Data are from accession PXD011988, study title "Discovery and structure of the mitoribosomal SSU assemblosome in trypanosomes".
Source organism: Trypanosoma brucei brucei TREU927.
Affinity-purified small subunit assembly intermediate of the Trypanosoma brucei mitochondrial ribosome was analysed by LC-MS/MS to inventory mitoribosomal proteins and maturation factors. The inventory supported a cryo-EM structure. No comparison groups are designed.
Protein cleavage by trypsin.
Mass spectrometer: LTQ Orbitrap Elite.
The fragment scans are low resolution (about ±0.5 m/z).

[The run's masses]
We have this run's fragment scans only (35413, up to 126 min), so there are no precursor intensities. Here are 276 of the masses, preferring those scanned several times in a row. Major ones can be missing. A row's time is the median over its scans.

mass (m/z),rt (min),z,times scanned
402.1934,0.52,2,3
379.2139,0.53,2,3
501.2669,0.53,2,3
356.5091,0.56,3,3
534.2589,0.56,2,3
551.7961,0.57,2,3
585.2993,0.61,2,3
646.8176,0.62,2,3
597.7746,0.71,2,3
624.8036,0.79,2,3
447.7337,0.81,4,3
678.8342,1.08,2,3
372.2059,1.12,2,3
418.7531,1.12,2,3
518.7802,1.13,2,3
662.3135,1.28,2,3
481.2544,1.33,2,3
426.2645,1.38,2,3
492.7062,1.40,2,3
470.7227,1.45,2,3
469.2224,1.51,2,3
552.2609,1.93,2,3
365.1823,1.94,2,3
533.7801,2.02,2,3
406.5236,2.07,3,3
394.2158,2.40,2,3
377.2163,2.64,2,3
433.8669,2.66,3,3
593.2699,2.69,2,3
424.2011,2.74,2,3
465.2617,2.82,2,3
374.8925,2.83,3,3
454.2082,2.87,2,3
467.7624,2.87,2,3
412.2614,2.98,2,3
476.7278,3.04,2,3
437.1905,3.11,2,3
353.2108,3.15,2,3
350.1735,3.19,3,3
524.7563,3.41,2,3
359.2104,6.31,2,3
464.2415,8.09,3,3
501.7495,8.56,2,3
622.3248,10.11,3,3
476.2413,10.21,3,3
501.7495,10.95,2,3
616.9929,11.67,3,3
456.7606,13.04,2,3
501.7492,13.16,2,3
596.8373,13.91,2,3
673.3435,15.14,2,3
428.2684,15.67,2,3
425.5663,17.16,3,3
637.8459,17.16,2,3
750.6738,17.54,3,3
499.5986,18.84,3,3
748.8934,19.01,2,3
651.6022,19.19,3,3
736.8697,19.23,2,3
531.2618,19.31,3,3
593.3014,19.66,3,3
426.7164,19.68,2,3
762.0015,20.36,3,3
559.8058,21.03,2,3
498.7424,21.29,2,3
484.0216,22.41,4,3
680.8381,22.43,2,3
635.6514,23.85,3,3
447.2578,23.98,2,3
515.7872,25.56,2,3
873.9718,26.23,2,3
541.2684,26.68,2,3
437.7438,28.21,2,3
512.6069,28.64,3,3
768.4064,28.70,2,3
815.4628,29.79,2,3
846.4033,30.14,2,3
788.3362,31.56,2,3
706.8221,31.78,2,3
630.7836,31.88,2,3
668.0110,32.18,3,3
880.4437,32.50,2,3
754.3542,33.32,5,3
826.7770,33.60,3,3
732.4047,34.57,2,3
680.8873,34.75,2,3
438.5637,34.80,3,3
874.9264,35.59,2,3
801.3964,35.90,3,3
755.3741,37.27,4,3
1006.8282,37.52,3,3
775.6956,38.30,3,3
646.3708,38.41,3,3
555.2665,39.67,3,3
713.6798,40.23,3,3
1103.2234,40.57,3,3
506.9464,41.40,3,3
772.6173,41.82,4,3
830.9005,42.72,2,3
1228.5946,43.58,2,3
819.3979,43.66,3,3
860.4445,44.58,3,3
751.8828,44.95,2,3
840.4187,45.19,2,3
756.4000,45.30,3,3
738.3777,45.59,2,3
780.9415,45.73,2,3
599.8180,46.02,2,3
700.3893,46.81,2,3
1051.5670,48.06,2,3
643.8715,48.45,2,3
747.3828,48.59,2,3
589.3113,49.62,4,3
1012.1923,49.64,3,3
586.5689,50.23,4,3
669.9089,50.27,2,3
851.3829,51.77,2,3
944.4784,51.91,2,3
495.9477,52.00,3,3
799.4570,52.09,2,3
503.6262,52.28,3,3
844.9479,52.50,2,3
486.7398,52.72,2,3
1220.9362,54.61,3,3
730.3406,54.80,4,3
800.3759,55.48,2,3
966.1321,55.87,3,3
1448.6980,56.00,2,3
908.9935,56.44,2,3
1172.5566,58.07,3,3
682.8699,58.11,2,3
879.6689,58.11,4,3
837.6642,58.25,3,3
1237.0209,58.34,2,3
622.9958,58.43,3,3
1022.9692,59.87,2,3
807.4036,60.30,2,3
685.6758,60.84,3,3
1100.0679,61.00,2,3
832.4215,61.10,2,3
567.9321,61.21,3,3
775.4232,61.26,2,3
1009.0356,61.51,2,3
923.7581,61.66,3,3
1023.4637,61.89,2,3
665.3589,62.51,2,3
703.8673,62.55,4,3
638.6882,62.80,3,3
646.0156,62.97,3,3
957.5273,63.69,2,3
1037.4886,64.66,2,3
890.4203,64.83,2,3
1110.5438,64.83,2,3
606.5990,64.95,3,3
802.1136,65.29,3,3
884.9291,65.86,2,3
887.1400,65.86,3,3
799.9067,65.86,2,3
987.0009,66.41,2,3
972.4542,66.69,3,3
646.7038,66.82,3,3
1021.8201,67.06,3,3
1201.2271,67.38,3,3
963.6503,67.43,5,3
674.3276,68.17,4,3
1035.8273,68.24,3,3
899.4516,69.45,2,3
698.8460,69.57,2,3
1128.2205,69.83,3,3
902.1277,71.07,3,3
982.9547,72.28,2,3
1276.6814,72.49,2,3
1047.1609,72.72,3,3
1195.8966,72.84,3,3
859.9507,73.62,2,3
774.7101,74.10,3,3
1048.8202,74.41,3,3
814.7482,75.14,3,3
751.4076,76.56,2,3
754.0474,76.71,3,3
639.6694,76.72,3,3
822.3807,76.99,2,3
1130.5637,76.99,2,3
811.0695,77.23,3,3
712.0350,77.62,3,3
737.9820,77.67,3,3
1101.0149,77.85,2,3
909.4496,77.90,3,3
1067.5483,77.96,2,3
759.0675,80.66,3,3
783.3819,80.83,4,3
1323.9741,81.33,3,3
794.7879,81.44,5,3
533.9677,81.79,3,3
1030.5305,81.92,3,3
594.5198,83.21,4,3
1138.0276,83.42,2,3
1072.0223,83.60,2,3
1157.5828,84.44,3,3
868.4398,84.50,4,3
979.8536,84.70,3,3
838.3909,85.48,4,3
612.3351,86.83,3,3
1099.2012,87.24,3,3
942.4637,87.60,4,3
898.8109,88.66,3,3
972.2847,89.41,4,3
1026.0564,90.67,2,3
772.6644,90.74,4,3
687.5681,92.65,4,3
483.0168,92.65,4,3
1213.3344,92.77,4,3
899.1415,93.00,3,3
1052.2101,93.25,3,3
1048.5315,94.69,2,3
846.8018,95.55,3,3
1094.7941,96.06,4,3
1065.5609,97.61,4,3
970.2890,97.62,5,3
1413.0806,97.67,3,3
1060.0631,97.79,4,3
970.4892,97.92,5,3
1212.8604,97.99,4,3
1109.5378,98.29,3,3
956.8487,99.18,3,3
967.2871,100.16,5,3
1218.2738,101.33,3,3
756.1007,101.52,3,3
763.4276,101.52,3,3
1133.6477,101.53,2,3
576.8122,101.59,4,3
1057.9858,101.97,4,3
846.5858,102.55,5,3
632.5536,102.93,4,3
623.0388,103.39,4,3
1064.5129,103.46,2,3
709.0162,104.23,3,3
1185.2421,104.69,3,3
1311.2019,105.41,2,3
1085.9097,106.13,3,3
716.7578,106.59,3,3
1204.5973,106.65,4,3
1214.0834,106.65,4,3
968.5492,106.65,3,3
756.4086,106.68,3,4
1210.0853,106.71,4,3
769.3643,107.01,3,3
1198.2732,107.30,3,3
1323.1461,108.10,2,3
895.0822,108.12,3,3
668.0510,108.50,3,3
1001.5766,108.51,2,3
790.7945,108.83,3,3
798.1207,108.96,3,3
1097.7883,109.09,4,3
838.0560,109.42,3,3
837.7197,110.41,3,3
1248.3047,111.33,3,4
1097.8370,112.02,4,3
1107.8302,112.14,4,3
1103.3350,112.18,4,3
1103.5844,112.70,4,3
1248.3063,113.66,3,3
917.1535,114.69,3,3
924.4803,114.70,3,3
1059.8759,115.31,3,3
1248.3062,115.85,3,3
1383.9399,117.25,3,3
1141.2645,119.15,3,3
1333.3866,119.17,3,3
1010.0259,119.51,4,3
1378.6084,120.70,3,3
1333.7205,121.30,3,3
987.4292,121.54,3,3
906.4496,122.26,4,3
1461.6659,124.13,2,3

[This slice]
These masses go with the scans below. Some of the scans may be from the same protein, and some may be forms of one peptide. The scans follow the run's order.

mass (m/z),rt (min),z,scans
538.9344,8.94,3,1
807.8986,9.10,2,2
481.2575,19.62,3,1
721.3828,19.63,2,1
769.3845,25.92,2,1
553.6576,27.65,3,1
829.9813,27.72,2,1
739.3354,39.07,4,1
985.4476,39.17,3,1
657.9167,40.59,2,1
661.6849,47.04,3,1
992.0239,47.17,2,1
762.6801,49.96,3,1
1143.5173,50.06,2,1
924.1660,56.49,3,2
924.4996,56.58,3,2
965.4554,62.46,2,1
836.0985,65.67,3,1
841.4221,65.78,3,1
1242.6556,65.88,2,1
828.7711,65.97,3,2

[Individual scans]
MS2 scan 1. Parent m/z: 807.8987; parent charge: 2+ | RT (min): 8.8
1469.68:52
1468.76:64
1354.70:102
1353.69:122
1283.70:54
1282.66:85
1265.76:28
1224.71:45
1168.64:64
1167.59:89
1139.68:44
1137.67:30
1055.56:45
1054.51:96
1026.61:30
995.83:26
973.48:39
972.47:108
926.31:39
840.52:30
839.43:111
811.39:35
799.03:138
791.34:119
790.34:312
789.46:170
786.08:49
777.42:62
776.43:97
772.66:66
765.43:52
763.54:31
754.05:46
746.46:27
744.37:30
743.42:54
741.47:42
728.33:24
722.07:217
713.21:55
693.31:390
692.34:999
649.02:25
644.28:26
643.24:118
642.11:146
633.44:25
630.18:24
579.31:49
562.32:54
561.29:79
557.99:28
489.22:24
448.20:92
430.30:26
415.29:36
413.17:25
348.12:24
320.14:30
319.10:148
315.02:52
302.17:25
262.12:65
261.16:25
Sequence: ATC[Carbamidomethyl]PGRPVSQLGEDK
Confidence in the match: firm
Next best: none
Source protein: CCHC-type domain-containing protein (28H13.350, Q586W3)
Fragment matches: y13^2+ (722.07); y12^2+ (642.11); precursor-H2O^2+ (799.03); b13 (1353.69); b8 (839.43); y9 (972.47); b13 iso1 (1354.70); y7 (776.43); b10 (1054.51); y4 (448.20); b11 (1167.59); y12 (1282.66); y5 (561.29); y2 (262.12); b14 (1468.76); y7 iso1 (777.42); y12 iso1 (1283.70); b14 iso1 (1469.68); b3-H2O (315.02); b12 (1224.71); b10 iso1 (1055.56); a11 (1139.68); y9 iso1 (973.48); b9 (926.31); a8 (811.39); a10 (1026.61); b8 iso1 (840.52); b4-NH3 (413.17)

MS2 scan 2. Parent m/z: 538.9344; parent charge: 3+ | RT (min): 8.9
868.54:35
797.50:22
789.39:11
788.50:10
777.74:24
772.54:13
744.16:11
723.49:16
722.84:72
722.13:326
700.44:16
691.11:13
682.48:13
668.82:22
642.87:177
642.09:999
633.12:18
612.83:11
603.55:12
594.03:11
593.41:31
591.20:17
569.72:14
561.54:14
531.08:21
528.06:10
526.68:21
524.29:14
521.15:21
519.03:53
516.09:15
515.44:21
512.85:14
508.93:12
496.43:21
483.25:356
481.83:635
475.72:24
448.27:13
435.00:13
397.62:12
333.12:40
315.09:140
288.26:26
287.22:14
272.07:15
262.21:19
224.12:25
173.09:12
Sequence: ATC[Carbamidomethyl]PGRPVSQLGEDK
Confidence in the match: firm
Next best: none
Source protein: CCHC-type domain-containing protein (28H13.350, Q586W3)
Fragment matches: y12^2+ (642.09); y13^3+ (481.83); y13^2+ (722.13); b3-H2O (315.09); b3 (333.12); y11^2+ (593.41); y14^3+ (515.44)

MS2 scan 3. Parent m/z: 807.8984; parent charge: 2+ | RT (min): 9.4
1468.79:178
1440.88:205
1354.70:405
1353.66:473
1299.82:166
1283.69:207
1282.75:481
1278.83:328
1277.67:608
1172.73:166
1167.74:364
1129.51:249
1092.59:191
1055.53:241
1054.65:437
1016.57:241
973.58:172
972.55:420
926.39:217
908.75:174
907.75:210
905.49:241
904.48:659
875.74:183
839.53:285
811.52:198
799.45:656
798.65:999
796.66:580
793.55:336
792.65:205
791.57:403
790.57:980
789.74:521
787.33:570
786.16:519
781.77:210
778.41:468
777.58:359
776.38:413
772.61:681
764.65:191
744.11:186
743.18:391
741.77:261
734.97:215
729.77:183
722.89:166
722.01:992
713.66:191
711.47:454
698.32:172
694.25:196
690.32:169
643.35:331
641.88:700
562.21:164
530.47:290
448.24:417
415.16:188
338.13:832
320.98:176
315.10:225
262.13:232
The same precursor as scan 1. Shared peaks include that scan's b14, y2, y4, y7, y9, y12, y12^2+ and y13^2+.
Sequence: ATC[Carbamidomethyl]PGRPVSQLGEDK
Confidence in the match: firm
Next best: none
Source protein: CCHC-type domain-containing protein (28H13.350, Q586W3)
Fragment matches: precursor-H2O^2+ (798.65); y13^2+ (722.01); y12^2+ (641.88); y14^2+ (772.61); y12 (1282.75); b13 (1353.66); b10 (1054.65); y9 (972.55); y4 (448.24); y7 (776.38); b13 iso1 (1354.70); b11 (1167.74); b6 (643.35); b8 (839.53); b10 iso1 (1055.53); y2 (262.13); b3-H2O (315.10); b9 (926.39); b14^2+ (734.97); y12 iso1 (1283.69); b14 (1468.79); y9 iso1 (973.58)

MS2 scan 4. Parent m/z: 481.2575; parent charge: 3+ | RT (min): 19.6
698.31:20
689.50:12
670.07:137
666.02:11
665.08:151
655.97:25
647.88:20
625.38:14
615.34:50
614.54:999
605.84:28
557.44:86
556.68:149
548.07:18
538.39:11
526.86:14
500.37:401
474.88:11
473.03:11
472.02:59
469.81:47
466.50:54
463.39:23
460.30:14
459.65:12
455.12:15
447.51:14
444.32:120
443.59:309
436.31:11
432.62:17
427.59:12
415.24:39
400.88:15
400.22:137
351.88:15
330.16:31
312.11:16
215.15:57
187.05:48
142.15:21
Sequence: LTDLLSPGC[Carbamidomethyl]GRPR
Confidence in the match: firm
Next best: none
Source protein: CCHC-type domain-containing protein (28H13.350, Q586W3)
Fragment matches: y11^2+ (614.54); y9^2+ (500.37); b4 or y8^2+ (443.59); y12^2+ (665.08); b5 or y10^2+ (556.68); y7^2+ (400.22); b3 (330.16); y12-H2O^2+ (655.97)

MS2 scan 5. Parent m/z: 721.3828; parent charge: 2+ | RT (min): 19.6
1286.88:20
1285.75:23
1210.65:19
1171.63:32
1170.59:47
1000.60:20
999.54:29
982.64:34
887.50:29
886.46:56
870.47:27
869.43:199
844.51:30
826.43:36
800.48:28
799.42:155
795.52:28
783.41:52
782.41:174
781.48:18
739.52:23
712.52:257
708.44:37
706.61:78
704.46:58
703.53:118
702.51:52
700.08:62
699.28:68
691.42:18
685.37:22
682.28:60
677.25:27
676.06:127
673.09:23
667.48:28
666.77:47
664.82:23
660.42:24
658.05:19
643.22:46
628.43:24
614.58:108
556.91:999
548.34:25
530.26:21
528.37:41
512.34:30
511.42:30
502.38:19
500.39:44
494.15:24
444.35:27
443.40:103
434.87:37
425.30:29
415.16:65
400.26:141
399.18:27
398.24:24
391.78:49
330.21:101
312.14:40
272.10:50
Same neutral mass as scan 4, in a different charge state and at about the same time. Shared peaks include that scan's b3, y7^2+, y9^2+ and y11^2+.
Sequence: LTDLLSPGC[Carbamidomethyl]GRPR
Confidence in the match: firm
Next best: none
Source protein: CCHC-type domain-containing protein (28H13.350, Q586W3)
Fragment matches: y10^2+ (556.91); precursor-H2O^2+ (712.52); y8-NH3 (869.43); y7-NH3 (782.41); y7 (799.42); y7^2+ (400.26); y11^2+ (614.58); b4 (443.40); b3 (330.21); a4 (415.16); y8 (886.46); y6 (702.51); y7-NH3 iso1 (783.41); y2 (272.10); b11 (1170.59); y9^2+ (500.39); a5 (528.37); b3-H2O (312.14); b11 iso1 (1171.63); y9 (999.54); y8 iso1 (887.50); b4-H2O (425.30); y7 iso1 (800.48); y8-NH3 iso1 (870.47); b4 iso1 (444.35); y6-NH3 (685.37); y9 iso1 (1000.60); y11-NH3 (1210.65)

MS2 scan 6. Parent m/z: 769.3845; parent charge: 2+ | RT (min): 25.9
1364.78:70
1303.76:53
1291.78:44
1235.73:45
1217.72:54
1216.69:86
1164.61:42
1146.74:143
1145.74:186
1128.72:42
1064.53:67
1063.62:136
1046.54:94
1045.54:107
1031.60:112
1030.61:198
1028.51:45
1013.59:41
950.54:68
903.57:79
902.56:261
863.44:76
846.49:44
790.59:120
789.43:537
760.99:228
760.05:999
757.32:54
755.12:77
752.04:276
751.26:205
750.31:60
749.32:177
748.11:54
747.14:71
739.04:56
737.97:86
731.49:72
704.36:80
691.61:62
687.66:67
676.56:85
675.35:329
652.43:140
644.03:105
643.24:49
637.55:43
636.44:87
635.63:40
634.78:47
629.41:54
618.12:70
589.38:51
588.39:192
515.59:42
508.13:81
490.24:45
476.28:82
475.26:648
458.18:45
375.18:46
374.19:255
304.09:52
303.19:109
Sequence: YASADQLNSITAQR
Confidence in the match: firm
Next best: none
Source protein: CCHC-type domain-containing protein (28H13.350, Q586W3)
Fragment matches: precursor-H2O^2+ (760.05); y4 (475.26); y7 (789.43); y6 (675.35); y8 (902.56); y3 (374.19); y9 (1030.61); y5 (588.39); y10 (1145.74); b7 (749.32); y10 iso1 (1146.74); y12^2+ (652.43); b10 (1063.62); y7 iso1 (790.59); y9 iso1 (1031.60); y2 (303.19); b10-H2O (1045.54); b6 (636.44); y11 (1216.69); y4 iso1 (476.28); b5 (508.13); y8 iso1 (903.57); b8 (863.44); b7-H2O (731.49); b9 (950.54); b10 iso1 (1064.53); b7 iso1 (750.31); y12 (1303.76); y5 iso1 (589.38); b5-H2O (490.24); b12 (1235.73); y4-NH3 (458.18); b8-NH3 (846.49); b6 iso1 (637.55); b11 (1164.61); y9-NH3 (1013.59)

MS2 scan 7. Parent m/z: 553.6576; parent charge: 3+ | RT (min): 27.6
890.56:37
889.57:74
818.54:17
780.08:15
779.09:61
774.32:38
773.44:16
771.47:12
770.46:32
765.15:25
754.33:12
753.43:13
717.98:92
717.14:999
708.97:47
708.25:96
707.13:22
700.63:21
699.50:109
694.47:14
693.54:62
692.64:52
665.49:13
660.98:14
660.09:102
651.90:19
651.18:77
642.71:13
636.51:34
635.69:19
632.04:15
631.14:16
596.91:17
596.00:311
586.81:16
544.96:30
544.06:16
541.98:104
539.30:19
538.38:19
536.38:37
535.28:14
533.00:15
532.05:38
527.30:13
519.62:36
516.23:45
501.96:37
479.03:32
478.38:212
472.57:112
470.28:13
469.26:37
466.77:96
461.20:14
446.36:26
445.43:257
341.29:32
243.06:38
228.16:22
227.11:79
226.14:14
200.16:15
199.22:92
Sequence: LLNQSTLPVGPHGVVK
Confidence in the match: firm
Next best: none
Source protein: CCHC-type domain-containing protein (28H13.350, Q586W3)
Fragment matches: y14^2+ (717.14); y12^2+ (596.00); y9^2+ (445.43); y14^3+ (478.38); y13^2+ (660.09); y14-H2O^2+ or y14-NH3^2+ (708.25); a2 (199.22); b2 (227.11); y9 (889.57); y7 (693.54); b4 (469.26); y9 iso1 (890.56); y10^2+ (501.96); y6 (636.51); b3 (341.29); b7 (770.46); y7 iso1 (694.47); b4 iso1 (470.28); b7 iso1 (771.47)

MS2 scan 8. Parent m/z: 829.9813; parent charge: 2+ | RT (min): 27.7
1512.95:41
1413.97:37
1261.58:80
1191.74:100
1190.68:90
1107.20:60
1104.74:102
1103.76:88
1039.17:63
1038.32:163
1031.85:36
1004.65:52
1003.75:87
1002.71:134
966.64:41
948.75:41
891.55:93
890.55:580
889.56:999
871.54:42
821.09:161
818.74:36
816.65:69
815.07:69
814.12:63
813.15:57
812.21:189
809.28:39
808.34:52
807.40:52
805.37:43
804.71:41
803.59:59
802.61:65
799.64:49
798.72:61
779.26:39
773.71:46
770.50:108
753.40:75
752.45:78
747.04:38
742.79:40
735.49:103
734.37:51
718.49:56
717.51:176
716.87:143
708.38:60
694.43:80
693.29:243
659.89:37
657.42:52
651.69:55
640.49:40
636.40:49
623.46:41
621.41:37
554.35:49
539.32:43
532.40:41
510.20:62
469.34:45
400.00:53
Same neutral mass as scan 7, at another charge and at about the same time. Shared peaks include scan 7's b4, b7, y6, y7, y9, y13^2+ and y14^2+.
Sequence: LLNQSTLPVGPHGVVK
Confidence in the match: firm
Next best: none
Source protein: CCHC-type domain-containing protein (28H13.350, Q586W3)
Fragment matches: y9 (889.56); y9 iso1 (890.55); y7 (693.29); precursor-H2O^2+ (821.09); y14^2+ (716.87); y10 (1002.71); b7 (770.50); y12 (1190.68); y11 (1103.76); y10 iso1 (1003.75); y7 iso1 (694.43); b7-H2O (752.45); b6 (657.42); y6 (636.40); y15^2+ (773.71); b4 (469.34); y9-H2O (871.54); b15 (1512.95); b9 (966.64); b6-NH3 (640.49); b14 (1413.97); y13^2+ (659.89)

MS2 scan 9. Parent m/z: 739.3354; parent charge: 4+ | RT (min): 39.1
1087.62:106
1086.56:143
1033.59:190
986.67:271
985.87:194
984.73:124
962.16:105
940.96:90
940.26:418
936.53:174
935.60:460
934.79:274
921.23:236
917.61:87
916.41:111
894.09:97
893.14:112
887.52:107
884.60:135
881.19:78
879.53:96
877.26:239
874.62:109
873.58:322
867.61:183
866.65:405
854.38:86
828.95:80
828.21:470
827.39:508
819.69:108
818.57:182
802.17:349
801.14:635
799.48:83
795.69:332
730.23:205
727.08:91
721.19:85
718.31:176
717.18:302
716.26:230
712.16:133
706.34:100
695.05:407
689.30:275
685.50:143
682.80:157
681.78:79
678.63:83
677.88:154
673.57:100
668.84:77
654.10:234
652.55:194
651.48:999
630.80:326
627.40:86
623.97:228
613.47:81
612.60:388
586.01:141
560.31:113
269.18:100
Sequence: HGTVTGYLSAVHMPSDMHC[Carbamidomethyl]AIEQQER
Confidence in the match: firm
Next best: none
Source protein: CCHC-type domain-containing protein (28H13.350, Q586W3)
Fragment matches: y10^2+ (651.48); y13^2+ (801.14); b16^2+ (827.39); b19^3+ (695.05); y14^2+ (866.65); b12^2+ (612.60); y7 (873.58); y5 (689.30); y15^2+ (934.79); b7 (716.26); y8 (1033.59); b16-H2O^2+ (818.57); b13^2+ (677.88); b11 (1086.56); y9^2+ (586.01); y16^2+ (984.73); y4 (560.31); b17^2+ (893.14); b9 (916.41); y7 iso1 (874.62); b11 iso1 (1087.62); y23-H2O^3+ (881.19); b13-H2O^2+ (668.84)

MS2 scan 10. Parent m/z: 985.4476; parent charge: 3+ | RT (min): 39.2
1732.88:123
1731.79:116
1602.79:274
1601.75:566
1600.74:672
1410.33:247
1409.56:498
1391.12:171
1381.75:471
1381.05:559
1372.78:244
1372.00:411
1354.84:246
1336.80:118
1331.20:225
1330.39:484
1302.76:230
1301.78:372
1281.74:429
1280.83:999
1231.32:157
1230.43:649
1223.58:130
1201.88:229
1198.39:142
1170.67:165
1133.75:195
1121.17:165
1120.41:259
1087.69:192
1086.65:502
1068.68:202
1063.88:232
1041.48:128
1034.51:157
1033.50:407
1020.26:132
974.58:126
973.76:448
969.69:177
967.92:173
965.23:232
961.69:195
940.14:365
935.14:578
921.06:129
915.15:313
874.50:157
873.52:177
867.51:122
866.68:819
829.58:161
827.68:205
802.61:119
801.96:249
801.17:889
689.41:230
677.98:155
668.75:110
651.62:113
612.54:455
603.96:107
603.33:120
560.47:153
Same neutral mass as scan 9, in a different charge state and at about the same time. Recurring here: that scan's y4, y5, y7, y8, y10^2+, y13^2+, y14^2+ and y15^2+.
Sequence: HGTVTGYLSAVHMPSDMHC[Carbamidomethyl]AIEQQER
Confidence in the match: firm
Next best: none
Source protein: CCHC-type domain-containing protein (28H13.350, Q586W3)
Fragment matches: y22^2+ (1280.83); y13^2+ (801.17); y14^2+ (866.68); y13 (1600.74); y21^2+ (1230.43); y15^2+ (935.14); y13 iso1 (1601.75); y24^2+ (1381.05); b11 (1086.65); y25^2+ (1409.56); y23^2+ (1330.39); b25-H2O^2+ (1381.75); b12^2+ (612.54); y8 (1033.50); y10 (1301.78); y25^3+ (940.14); y19^2+ (1120.41); b13 (1354.84); y18^2+ (1063.88); y10 iso1 (1302.76); y5 (689.41); y20^2+ (1201.88); b16^2+ (827.68); b21^2+ (1133.75); b18^2+ (961.69); b11 iso1 (1087.69); y7 (873.52); b10-H2O (969.69); y9 (1170.67); b8 (829.58); y8 iso1 (1034.51); b13^2+ (677.98); y4 (560.47); b22^2+ (1198.39); y17^2+ (1020.26); b12 (1223.58); y24^3+ (921.06); b19^2+ (1041.48); y14 iso1 (1732.88); y6 (802.61); b13-H2O (1336.80); y14 (1731.79); y10^2+ (651.62)

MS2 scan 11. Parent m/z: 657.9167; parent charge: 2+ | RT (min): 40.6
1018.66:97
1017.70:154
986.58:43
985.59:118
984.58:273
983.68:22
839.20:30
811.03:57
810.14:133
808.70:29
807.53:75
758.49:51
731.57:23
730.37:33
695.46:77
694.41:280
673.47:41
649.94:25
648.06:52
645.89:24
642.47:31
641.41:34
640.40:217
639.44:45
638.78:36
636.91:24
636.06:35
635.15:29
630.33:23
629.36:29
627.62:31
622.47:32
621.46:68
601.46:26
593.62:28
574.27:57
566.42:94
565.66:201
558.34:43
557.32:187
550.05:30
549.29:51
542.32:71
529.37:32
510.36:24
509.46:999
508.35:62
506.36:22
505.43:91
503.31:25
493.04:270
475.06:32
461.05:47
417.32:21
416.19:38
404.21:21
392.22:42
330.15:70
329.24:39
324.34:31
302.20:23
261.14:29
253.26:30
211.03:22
Sequence: IALPLIHPALTR
Confidence in the match: firm
Next best: none
Source protein: CCHC-type domain-containing protein (28H13.350, Q586W3)
Fragment matches: y9^2+ (509.46); y6 (694.41); y10^2+ (565.66); y5 (557.32); y9 (1017.70); y9 iso1 (1018.66); y6 iso1 (695.46); y7 (807.53); b6 (621.46); b5 (508.35); b7 (758.49); y5 iso1 (558.34); b6 iso1 (622.47); y7 iso1 (808.70)

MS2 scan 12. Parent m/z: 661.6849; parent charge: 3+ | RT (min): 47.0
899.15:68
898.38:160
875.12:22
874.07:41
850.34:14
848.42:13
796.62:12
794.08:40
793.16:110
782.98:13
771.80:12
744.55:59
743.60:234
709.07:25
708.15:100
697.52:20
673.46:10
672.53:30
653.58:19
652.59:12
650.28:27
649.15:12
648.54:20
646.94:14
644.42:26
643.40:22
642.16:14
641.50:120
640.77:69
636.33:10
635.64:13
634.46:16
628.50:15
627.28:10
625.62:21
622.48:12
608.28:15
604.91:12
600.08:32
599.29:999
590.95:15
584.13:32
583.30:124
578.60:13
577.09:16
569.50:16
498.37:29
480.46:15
Sequence: TSPLVAAYKPC[Carbamidomethyl]GLPYFAK
Confidence in the match: good
Next best: none
Source protein: CCHC-type domain-containing protein (28H13.350, Q586W3)
Fragment matches: y16^3+ (599.29); y13^2+ (743.60); y16^2+ (898.38); y14^2+ (793.16); y12^2+ (708.15); b7 (640.77); y11^2+ (672.53); b5 (498.37); y5 (625.62)

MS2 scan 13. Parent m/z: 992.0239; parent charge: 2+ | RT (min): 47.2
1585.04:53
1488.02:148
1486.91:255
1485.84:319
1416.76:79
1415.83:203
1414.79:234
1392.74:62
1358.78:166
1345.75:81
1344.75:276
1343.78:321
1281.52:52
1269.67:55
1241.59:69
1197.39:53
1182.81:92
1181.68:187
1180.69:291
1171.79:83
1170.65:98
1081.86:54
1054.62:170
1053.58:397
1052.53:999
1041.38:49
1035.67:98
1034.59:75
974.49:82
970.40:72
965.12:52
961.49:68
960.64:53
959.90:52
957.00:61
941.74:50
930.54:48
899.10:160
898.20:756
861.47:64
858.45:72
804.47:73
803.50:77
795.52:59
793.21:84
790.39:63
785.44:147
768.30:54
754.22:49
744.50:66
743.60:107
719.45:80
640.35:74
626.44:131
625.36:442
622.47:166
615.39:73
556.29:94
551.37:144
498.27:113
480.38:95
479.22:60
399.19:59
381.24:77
The same neutral mass as scan 12, at another charge and at about the same time. Recurring here: scan 12's b5, b7, y5, y13^2+, y14^2+ and y16^2+.
Sequence: TSPLVAAYKPC[Carbamidomethyl]GLPYFAK
Confidence in the match: firm
Next best: none
Source protein: CCHC-type domain-containing protein (28H13.350, Q586W3)
Fragment matches: y9 (1052.53); y16^2+ (898.20); y5 (625.36); y9 iso1 (1053.58); y11 (1343.78); y13 (1485.84); y10 (1180.69); y11 iso1 (1344.75); y13 iso1 (1486.91); y12 (1414.79); y12 iso1 (1415.83); y10 iso1 (1181.68); b13 (1358.78); b7-H2O (622.47); b8-H2O (785.44); b6-H2O (551.37); y5 iso1 (626.44); b5 (498.27); y13^2+ (743.60); b11-H2O (1170.65); b5-H2O (480.38); y14^2+ (793.21); b11-H2O iso1 (1171.79); b4-H2O (381.24); b8 (803.50); y9-H2O (1034.59); b7 (640.35); y7 (795.52); b4 (399.19); y17^2+ (941.74)

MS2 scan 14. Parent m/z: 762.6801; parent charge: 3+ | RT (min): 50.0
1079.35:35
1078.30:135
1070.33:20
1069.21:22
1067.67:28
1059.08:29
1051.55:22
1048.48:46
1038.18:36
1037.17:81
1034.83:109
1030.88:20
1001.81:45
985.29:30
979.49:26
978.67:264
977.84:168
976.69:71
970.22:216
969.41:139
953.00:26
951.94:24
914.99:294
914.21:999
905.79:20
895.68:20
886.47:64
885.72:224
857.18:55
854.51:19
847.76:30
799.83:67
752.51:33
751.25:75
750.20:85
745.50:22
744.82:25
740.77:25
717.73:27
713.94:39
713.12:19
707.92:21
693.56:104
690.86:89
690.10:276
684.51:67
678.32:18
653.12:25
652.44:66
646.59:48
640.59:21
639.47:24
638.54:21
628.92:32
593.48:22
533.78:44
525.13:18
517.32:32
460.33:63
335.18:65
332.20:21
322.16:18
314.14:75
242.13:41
Sequence: MSLQGGDVLEAHPWLSDDC[Carbamidomethyl]R
Confidence in the match: firm
Next best: none
Source protein: CCHC-type domain-containing protein (28H13.350, Q586W3)
Fragment matches: y16^2+ (914.21); y18^3+ (690.10); y15^2+ (885.72); y17^2+ (977.84); y17-H2O^2+ or y17-NH3^2+ (969.41); y19^2+ (1078.30); y18^2+ (1034.83); y11^2+ (693.56); y12^2+ (750.20); b18^2+ (976.69); y2 (335.18); b4 (460.33); y14^2+ (857.18); y8 (1048.48); y10^2+ (628.92); b5 (517.32); b3 (332.20)

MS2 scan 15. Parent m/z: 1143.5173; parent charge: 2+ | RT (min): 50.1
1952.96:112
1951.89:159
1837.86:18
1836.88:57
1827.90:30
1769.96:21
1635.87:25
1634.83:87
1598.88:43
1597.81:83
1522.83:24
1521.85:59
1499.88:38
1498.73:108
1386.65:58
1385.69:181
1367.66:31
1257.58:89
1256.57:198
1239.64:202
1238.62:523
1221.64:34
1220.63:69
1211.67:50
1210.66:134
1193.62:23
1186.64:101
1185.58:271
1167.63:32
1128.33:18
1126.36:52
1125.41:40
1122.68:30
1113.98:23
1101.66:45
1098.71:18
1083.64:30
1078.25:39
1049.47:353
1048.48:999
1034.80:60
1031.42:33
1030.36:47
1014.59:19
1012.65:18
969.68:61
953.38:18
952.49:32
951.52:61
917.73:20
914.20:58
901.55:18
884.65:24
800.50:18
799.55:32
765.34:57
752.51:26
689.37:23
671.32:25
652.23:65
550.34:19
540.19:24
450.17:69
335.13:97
The same neutral mass as scan 14, in a different charge state and at about the same time. Shared peaks include that scan's y2, y8 and y19^2+.
Sequence: MSLQGGDVLEAHPWLSDDC[Carbamidomethyl]R
Confidence in the match: firm
Next best: none
Source protein: CCHC-type domain-containing protein (28H13.350, Q586W3)
Fragment matches: y8 (1048.48); b12 (1238.62); y8 iso1 (1049.47); y9 (1185.58); b12 iso1 (1239.64); y10 (1256.57); y11 (1385.69); b18 (1951.89); a12 (1210.66); b18 iso1 (1952.96); y12 (1498.73); y9 iso1 (1186.64); y2 (335.13); y10 iso1 (1257.58); b15 (1634.83); y13 (1597.81); y3 (450.17); b12-H2O (1220.63); y5 (652.23); y7 (951.52); b14 (1521.85); y11 iso1 (1386.65); b17 (1836.88); y6 (765.34); b11 (1101.66); y13 iso1 (1598.88); y19^2+ (1078.25); y12 iso1 (1499.88); y7 iso1 (952.49); y9-H2O (1167.63); y13^2+ (799.55); y11-H2O (1367.66); b11-H2O (1083.64); b7-H2O (671.32); b15 iso1 (1635.87); b14 iso1 (1522.83); b7 (689.37); y15 (1769.96); b9 (901.55); b17 iso1 (1837.86)

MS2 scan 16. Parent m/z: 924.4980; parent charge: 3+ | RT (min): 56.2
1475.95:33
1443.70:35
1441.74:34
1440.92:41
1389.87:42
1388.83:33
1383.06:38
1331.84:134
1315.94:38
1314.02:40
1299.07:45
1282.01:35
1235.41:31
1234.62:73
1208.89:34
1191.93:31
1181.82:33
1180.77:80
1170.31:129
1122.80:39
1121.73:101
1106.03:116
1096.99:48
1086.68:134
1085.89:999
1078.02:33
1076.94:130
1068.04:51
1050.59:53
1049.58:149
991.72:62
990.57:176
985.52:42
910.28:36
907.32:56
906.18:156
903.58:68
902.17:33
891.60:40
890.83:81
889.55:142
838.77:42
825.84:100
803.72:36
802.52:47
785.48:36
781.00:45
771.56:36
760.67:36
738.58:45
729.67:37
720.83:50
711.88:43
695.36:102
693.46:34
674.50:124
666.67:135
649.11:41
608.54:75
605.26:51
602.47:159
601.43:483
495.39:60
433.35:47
Sequence: KLFLVPPTAQ[Deamidated]LSSGPIMTSQLQEER
Confidence in the match: fair
Next best: none
Source protein: CCHC-type domain-containing protein (28H13.350, Q586W3), if the peptide is right
Fragment matches: y20^2+ (1085.89); b5 (601.43); y8 (990.57); b5 iso1 (602.47); b20^2+ (1049.58); y7 (889.55); y11^2+ (666.67); y11 (1331.84); b22^2+ (1170.31); y5 (674.50); b21^2+ (1106.03); y9 (1121.73); b16^2+ (825.84); y8 iso1 (991.72); y6 (802.52); y3 (433.35); y13^2+ (738.58); y15^2+ (838.77); b12^2+ (649.11); b14 (1440.92); y9 iso1 (1122.80); y6-NH3 (785.48); b14 iso1 (1441.74); y13 (1475.95); y12 (1388.83)

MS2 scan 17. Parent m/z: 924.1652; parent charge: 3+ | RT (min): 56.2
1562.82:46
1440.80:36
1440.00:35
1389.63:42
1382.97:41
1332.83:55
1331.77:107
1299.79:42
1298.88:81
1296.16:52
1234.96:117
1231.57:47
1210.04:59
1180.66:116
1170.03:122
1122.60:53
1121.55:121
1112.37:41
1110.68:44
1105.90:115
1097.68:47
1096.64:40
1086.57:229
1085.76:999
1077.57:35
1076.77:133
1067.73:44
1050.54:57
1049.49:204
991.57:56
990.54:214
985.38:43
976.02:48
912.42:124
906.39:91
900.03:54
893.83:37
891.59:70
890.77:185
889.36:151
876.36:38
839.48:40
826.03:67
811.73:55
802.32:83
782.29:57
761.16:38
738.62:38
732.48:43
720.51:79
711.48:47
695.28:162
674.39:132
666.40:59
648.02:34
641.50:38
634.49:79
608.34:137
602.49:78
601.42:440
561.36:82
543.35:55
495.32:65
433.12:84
Sequence: KLFLVPPTAQLSSGPIMTSQLQEER
Confidence in the match: firm
Next best: none
Source protein: CCHC-type domain-containing protein (28H13.350, Q586W3)
Fragment matches: y20^2+ (1085.76); b5 (601.42); y8 (990.54); b20^2+ (1049.49); y12^2+ (695.28); y7 (889.36); y20-H2O^2+ (1076.77); y5 (674.39); b22^2+ (1170.03); y9 (1121.55); b21^2+ (1105.90); y11 (1331.77); y3 (433.12); y6 (802.32); y4 (561.36); b24^2+ (1298.88); b14^2+ (720.51); b5 iso1 (602.49); y11^2+ (666.40); y8 iso1 (991.57); y4-H2O (543.35); y11 iso1 (1332.83); y9 iso1 (1122.60); y14 (1562.82); a10 (1067.73); b13 (1382.97); y13^2+ (738.62); b14 iso1 (1440.80); b14 (1440.00)

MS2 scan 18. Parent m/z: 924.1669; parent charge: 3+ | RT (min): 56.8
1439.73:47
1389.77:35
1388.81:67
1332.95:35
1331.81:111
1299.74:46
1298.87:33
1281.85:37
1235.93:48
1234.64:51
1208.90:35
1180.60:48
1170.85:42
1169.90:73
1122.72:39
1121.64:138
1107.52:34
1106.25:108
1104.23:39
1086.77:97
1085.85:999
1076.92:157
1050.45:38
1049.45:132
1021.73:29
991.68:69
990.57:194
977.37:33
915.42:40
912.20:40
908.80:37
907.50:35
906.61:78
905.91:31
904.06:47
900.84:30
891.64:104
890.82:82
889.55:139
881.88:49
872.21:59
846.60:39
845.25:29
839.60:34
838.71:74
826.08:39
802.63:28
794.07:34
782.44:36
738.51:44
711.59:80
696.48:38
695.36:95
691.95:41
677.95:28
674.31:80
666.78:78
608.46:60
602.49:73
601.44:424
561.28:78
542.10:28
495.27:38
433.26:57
Same precursor as scan 17. The peaks in common include that scan's y5, y6, y7, y8, y9, y11, y13^2+ and y20^2+.
Sequence: KLFLVPPTAQLSSGPIMTSQLQEER
Confidence in the match: firm
Next best: none
Source protein: CCHC-type domain-containing protein (28H13.350, Q586W3)
Fragment matches: y20^2+ (1085.85); b5 (601.44); y8 (990.57); y20-H2O^2+ (1076.92); y7 (889.55); y9 (1121.64); b20^2+ (1049.45); y11 (1331.81); b17^2+ (890.82); y5 (674.31); y15^2+ (838.71); b5 iso1 (602.49); b22^2+ (1169.90); y8 iso1 (991.68); y12 (1388.81); y3 (433.26); y10 (1234.64); y13^2+ (738.51); b13^2+ (691.95); y9 iso1 (1122.72); b11 (1208.90); y11 iso1 (1332.95); y12 iso1 (1389.77); b24^2+ (1298.87); y6 (802.63)

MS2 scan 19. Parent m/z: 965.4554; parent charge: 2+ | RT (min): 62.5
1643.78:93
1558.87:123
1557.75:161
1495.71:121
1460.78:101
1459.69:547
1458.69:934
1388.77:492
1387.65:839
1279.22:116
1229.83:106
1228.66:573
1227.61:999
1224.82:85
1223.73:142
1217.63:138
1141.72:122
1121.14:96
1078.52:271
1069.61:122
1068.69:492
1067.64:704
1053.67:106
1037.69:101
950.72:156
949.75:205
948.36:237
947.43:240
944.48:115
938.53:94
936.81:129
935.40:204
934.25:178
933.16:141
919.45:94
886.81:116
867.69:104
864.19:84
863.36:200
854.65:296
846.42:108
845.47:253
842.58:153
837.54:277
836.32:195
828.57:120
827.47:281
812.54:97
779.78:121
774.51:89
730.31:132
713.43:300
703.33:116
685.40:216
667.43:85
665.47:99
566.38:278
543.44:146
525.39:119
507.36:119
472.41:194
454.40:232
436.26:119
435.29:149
Sequence: GTTLVAC[Carbamidomethyl]C[Carbamidomethyl]PQEFMFLR
Confidence in the match: firm
Next best: none
Source protein: CCHC-type domain-containing protein (28H13.350, Q586W3)
Fragment matches: y9 (1227.61); y11 (1458.69); y10 (1387.65); y8 (1067.64); y9 iso1 (1228.66); y11 iso1 (1459.69); y8 iso1 (1068.69); y10 iso1 (1388.77); y5 (713.43); y4 (566.38); b8-H2O (845.47); b5-H2O (454.40); b7-H2O (685.40); b8 (863.36); b5 (472.41); y12 (1557.75); y6 (842.58); y3 (435.29); b6 (543.44); b11 (1217.63); y12 iso1 (1558.87); b13 (1495.71); b6-H2O (525.39); b7 (703.33); b8-H2O iso1 (846.42); b8 iso1 (864.19)

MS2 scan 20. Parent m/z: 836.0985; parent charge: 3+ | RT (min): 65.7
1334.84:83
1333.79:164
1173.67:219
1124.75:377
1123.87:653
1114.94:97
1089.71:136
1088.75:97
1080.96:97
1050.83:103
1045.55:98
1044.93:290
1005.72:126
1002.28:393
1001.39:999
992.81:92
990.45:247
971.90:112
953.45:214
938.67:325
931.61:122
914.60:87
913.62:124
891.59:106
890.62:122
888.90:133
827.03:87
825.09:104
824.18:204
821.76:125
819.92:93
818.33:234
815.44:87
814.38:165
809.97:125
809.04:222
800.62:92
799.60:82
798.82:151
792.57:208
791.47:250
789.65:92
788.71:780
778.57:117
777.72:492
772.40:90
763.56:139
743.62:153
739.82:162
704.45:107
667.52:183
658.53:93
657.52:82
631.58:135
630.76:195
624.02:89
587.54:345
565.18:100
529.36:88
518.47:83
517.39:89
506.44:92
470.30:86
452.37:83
Sequence: unidentified

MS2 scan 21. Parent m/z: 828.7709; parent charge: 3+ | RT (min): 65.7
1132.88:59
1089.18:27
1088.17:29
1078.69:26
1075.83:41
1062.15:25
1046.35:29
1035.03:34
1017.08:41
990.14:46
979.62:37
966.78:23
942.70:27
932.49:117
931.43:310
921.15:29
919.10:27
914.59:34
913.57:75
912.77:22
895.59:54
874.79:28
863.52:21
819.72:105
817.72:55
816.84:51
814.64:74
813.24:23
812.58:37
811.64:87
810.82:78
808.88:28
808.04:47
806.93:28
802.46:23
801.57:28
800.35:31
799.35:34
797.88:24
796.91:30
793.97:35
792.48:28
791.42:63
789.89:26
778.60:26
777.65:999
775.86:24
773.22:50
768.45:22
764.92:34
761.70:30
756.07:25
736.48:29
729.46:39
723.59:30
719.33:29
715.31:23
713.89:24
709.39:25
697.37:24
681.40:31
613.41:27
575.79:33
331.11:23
Sequence: LFSASPQSLPPVSPADVSDSLLTR
Confidence in the match: tentative
Next best: none
Source protein: CCHC-type domain-containing protein (28H13.350, Q586W3), if the peptide is right
Fragment matches: y15^2+ (777.65); b9 (931.43); b9 iso1 (932.49); y7 (791.42); y7 iso1 (792.48)

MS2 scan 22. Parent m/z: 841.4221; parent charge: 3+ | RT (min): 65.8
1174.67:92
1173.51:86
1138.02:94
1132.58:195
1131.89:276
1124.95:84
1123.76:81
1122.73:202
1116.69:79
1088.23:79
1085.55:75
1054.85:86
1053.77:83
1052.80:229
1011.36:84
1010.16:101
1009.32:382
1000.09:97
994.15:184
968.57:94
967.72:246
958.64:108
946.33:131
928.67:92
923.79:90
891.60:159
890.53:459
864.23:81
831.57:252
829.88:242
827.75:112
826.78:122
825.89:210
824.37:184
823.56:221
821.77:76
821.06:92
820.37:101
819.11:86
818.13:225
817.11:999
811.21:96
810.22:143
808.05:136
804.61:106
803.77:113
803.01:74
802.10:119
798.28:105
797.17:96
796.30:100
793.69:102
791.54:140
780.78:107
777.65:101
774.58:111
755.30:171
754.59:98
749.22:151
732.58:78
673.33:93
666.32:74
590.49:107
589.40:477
Sequence: LFSASPQSLPPVSPADVSDSLLTR and a potassium ion in place of a proton (+37.956 Da), position not fixed by the fragments
Confidence in the match: tentative
Next best: none
Source protein: CCHC-type domain-containing protein (28H13.350, Q586W3), if the peptide is right
Fragment matches: b16^2+ (817.11); y5 (589.40); y8 (890.53); y19^2+ (1009.32); y22^2+ (1131.89); b19^2+ (967.72); y20^2+ (1052.80); y8 iso1 (891.60); y7 (791.54); y5 iso1 (590.49); b23^2+ (1174.67); y21^2+ (1088.23)

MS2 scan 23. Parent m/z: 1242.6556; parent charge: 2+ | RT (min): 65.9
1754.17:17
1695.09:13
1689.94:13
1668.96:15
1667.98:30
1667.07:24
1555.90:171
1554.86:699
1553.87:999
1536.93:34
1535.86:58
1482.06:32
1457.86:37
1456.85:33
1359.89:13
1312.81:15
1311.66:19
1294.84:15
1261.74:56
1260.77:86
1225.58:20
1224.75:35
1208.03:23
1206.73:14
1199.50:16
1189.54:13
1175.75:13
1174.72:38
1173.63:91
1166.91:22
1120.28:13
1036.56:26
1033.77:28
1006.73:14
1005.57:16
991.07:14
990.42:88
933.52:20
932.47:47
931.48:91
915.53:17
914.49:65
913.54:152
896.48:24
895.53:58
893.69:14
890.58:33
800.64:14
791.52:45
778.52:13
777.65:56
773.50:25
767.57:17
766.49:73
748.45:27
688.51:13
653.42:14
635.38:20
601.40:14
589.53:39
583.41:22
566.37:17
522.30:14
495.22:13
Sequence: LFSASPQSLPPVSPADVSDSLLTR
Confidence in the match: firm
Next best: none
Source protein: CCHC-type domain-containing protein (28H13.350, Q586W3)
Fragment matches: y15 (1553.87); y15 iso1 (1554.86); b9-H2O (913.54); y11 (1173.63); b9 (931.48); y19^2+ (990.42); y12 (1260.77); y15-H2O (1535.86); y15^2+ (777.65); y12 iso1 (1261.74); b9 iso1 (932.47); y7 (791.52); y5 (589.53); y11 iso1 (1174.72); y14 iso1 (1457.86); b12 (1224.75); y14 (1456.85); y8 (890.58); y20^2+ (1033.77); y7-H2O (773.50); y16 (1667.07); b12 iso1 (1225.58); y9 (1005.57)

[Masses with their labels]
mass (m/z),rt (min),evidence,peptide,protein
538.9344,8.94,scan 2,ATC[Carbamidomethyl]PGRPVSQLGEDK,28H13.350
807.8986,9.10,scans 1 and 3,ATC[Carbamidomethyl]PGRPVSQLGEDK,28H13.350
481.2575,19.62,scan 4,LTDLLSPGC[Carbamidomethyl]GRPR,28H13.350
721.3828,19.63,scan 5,LTDLLSPGC[Carbamidomethyl]GRPR,28H13.350
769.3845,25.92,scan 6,YASADQLNSITAQR,28H13.350
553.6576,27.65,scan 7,LLNQSTLPVGPHGVVK,28H13.350
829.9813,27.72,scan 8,LLNQSTLPVGPHGVVK,28H13.350
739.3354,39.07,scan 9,HGTVTGYLSAVHMPSDMHC[Carbamidomethyl]AIEQQER,28H13.350
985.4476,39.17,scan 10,HGTVTGYLSAVHMPSDMHC[Carbamidomethyl]AIEQQER,28H13.350
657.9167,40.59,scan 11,IALPLIHPALTR,28H13.350
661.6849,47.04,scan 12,TSPLVAAYKPC[Carbamidomethyl]GLPYFAK,28H13.350
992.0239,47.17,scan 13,TSPLVAAYKPC[Carbamidomethyl]GLPYFAK,28H13.350
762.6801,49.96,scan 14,MSLQGGDVLEAHPWLSDDC[Carbamidomethyl]R,28H13.350
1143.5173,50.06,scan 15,MSLQGGDVLEAHPWLSDDC[Carbamidomethyl]R,28H13.350
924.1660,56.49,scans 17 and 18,KLFLVPPTAQLSSGPIMTSQLQEER,28H13.350
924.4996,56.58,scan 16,KLFLVPPTAQ[Deamidated]LSSGPIMTSQLQEER (uncertain),"28H13.350, if the peptide is right"
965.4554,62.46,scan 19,GTTLVAC[Carbamidomethyl]C[Carbamidomethyl]PQEFMFLR,28H13.350
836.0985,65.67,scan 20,unknown,-
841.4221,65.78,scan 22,LFSASPQSLPPVSPADVSDSLLTR with a potassium ion in place of a proton (+37.956 Da) (unlocalised) (only a guess),"28H13.350, if the peptide is right"
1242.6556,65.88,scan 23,LFSASPQSLPPVSPADVSDSLLTR,28H13.350
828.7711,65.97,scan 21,LFSASPQSLPPVSPADVSDSLLTR (uncertain),"28H13.350, if the peptide is right"

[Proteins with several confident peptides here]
- Scans 1, 2, 3, 4, 5, 6, 7, 8, 9, 10, 11, 12, 13, 14, 15, 17, 18, 19 and 23: 11 peptides of CCHC-type domain-containing protein (28H13.350, Q586W3). These scans cover residues 11-26, 29-46, 73-135, 137-152, 251-276, 279-303, 311-330 and 339-353 of its 892 residues. Scans 16, 21 and 22 may belong here too.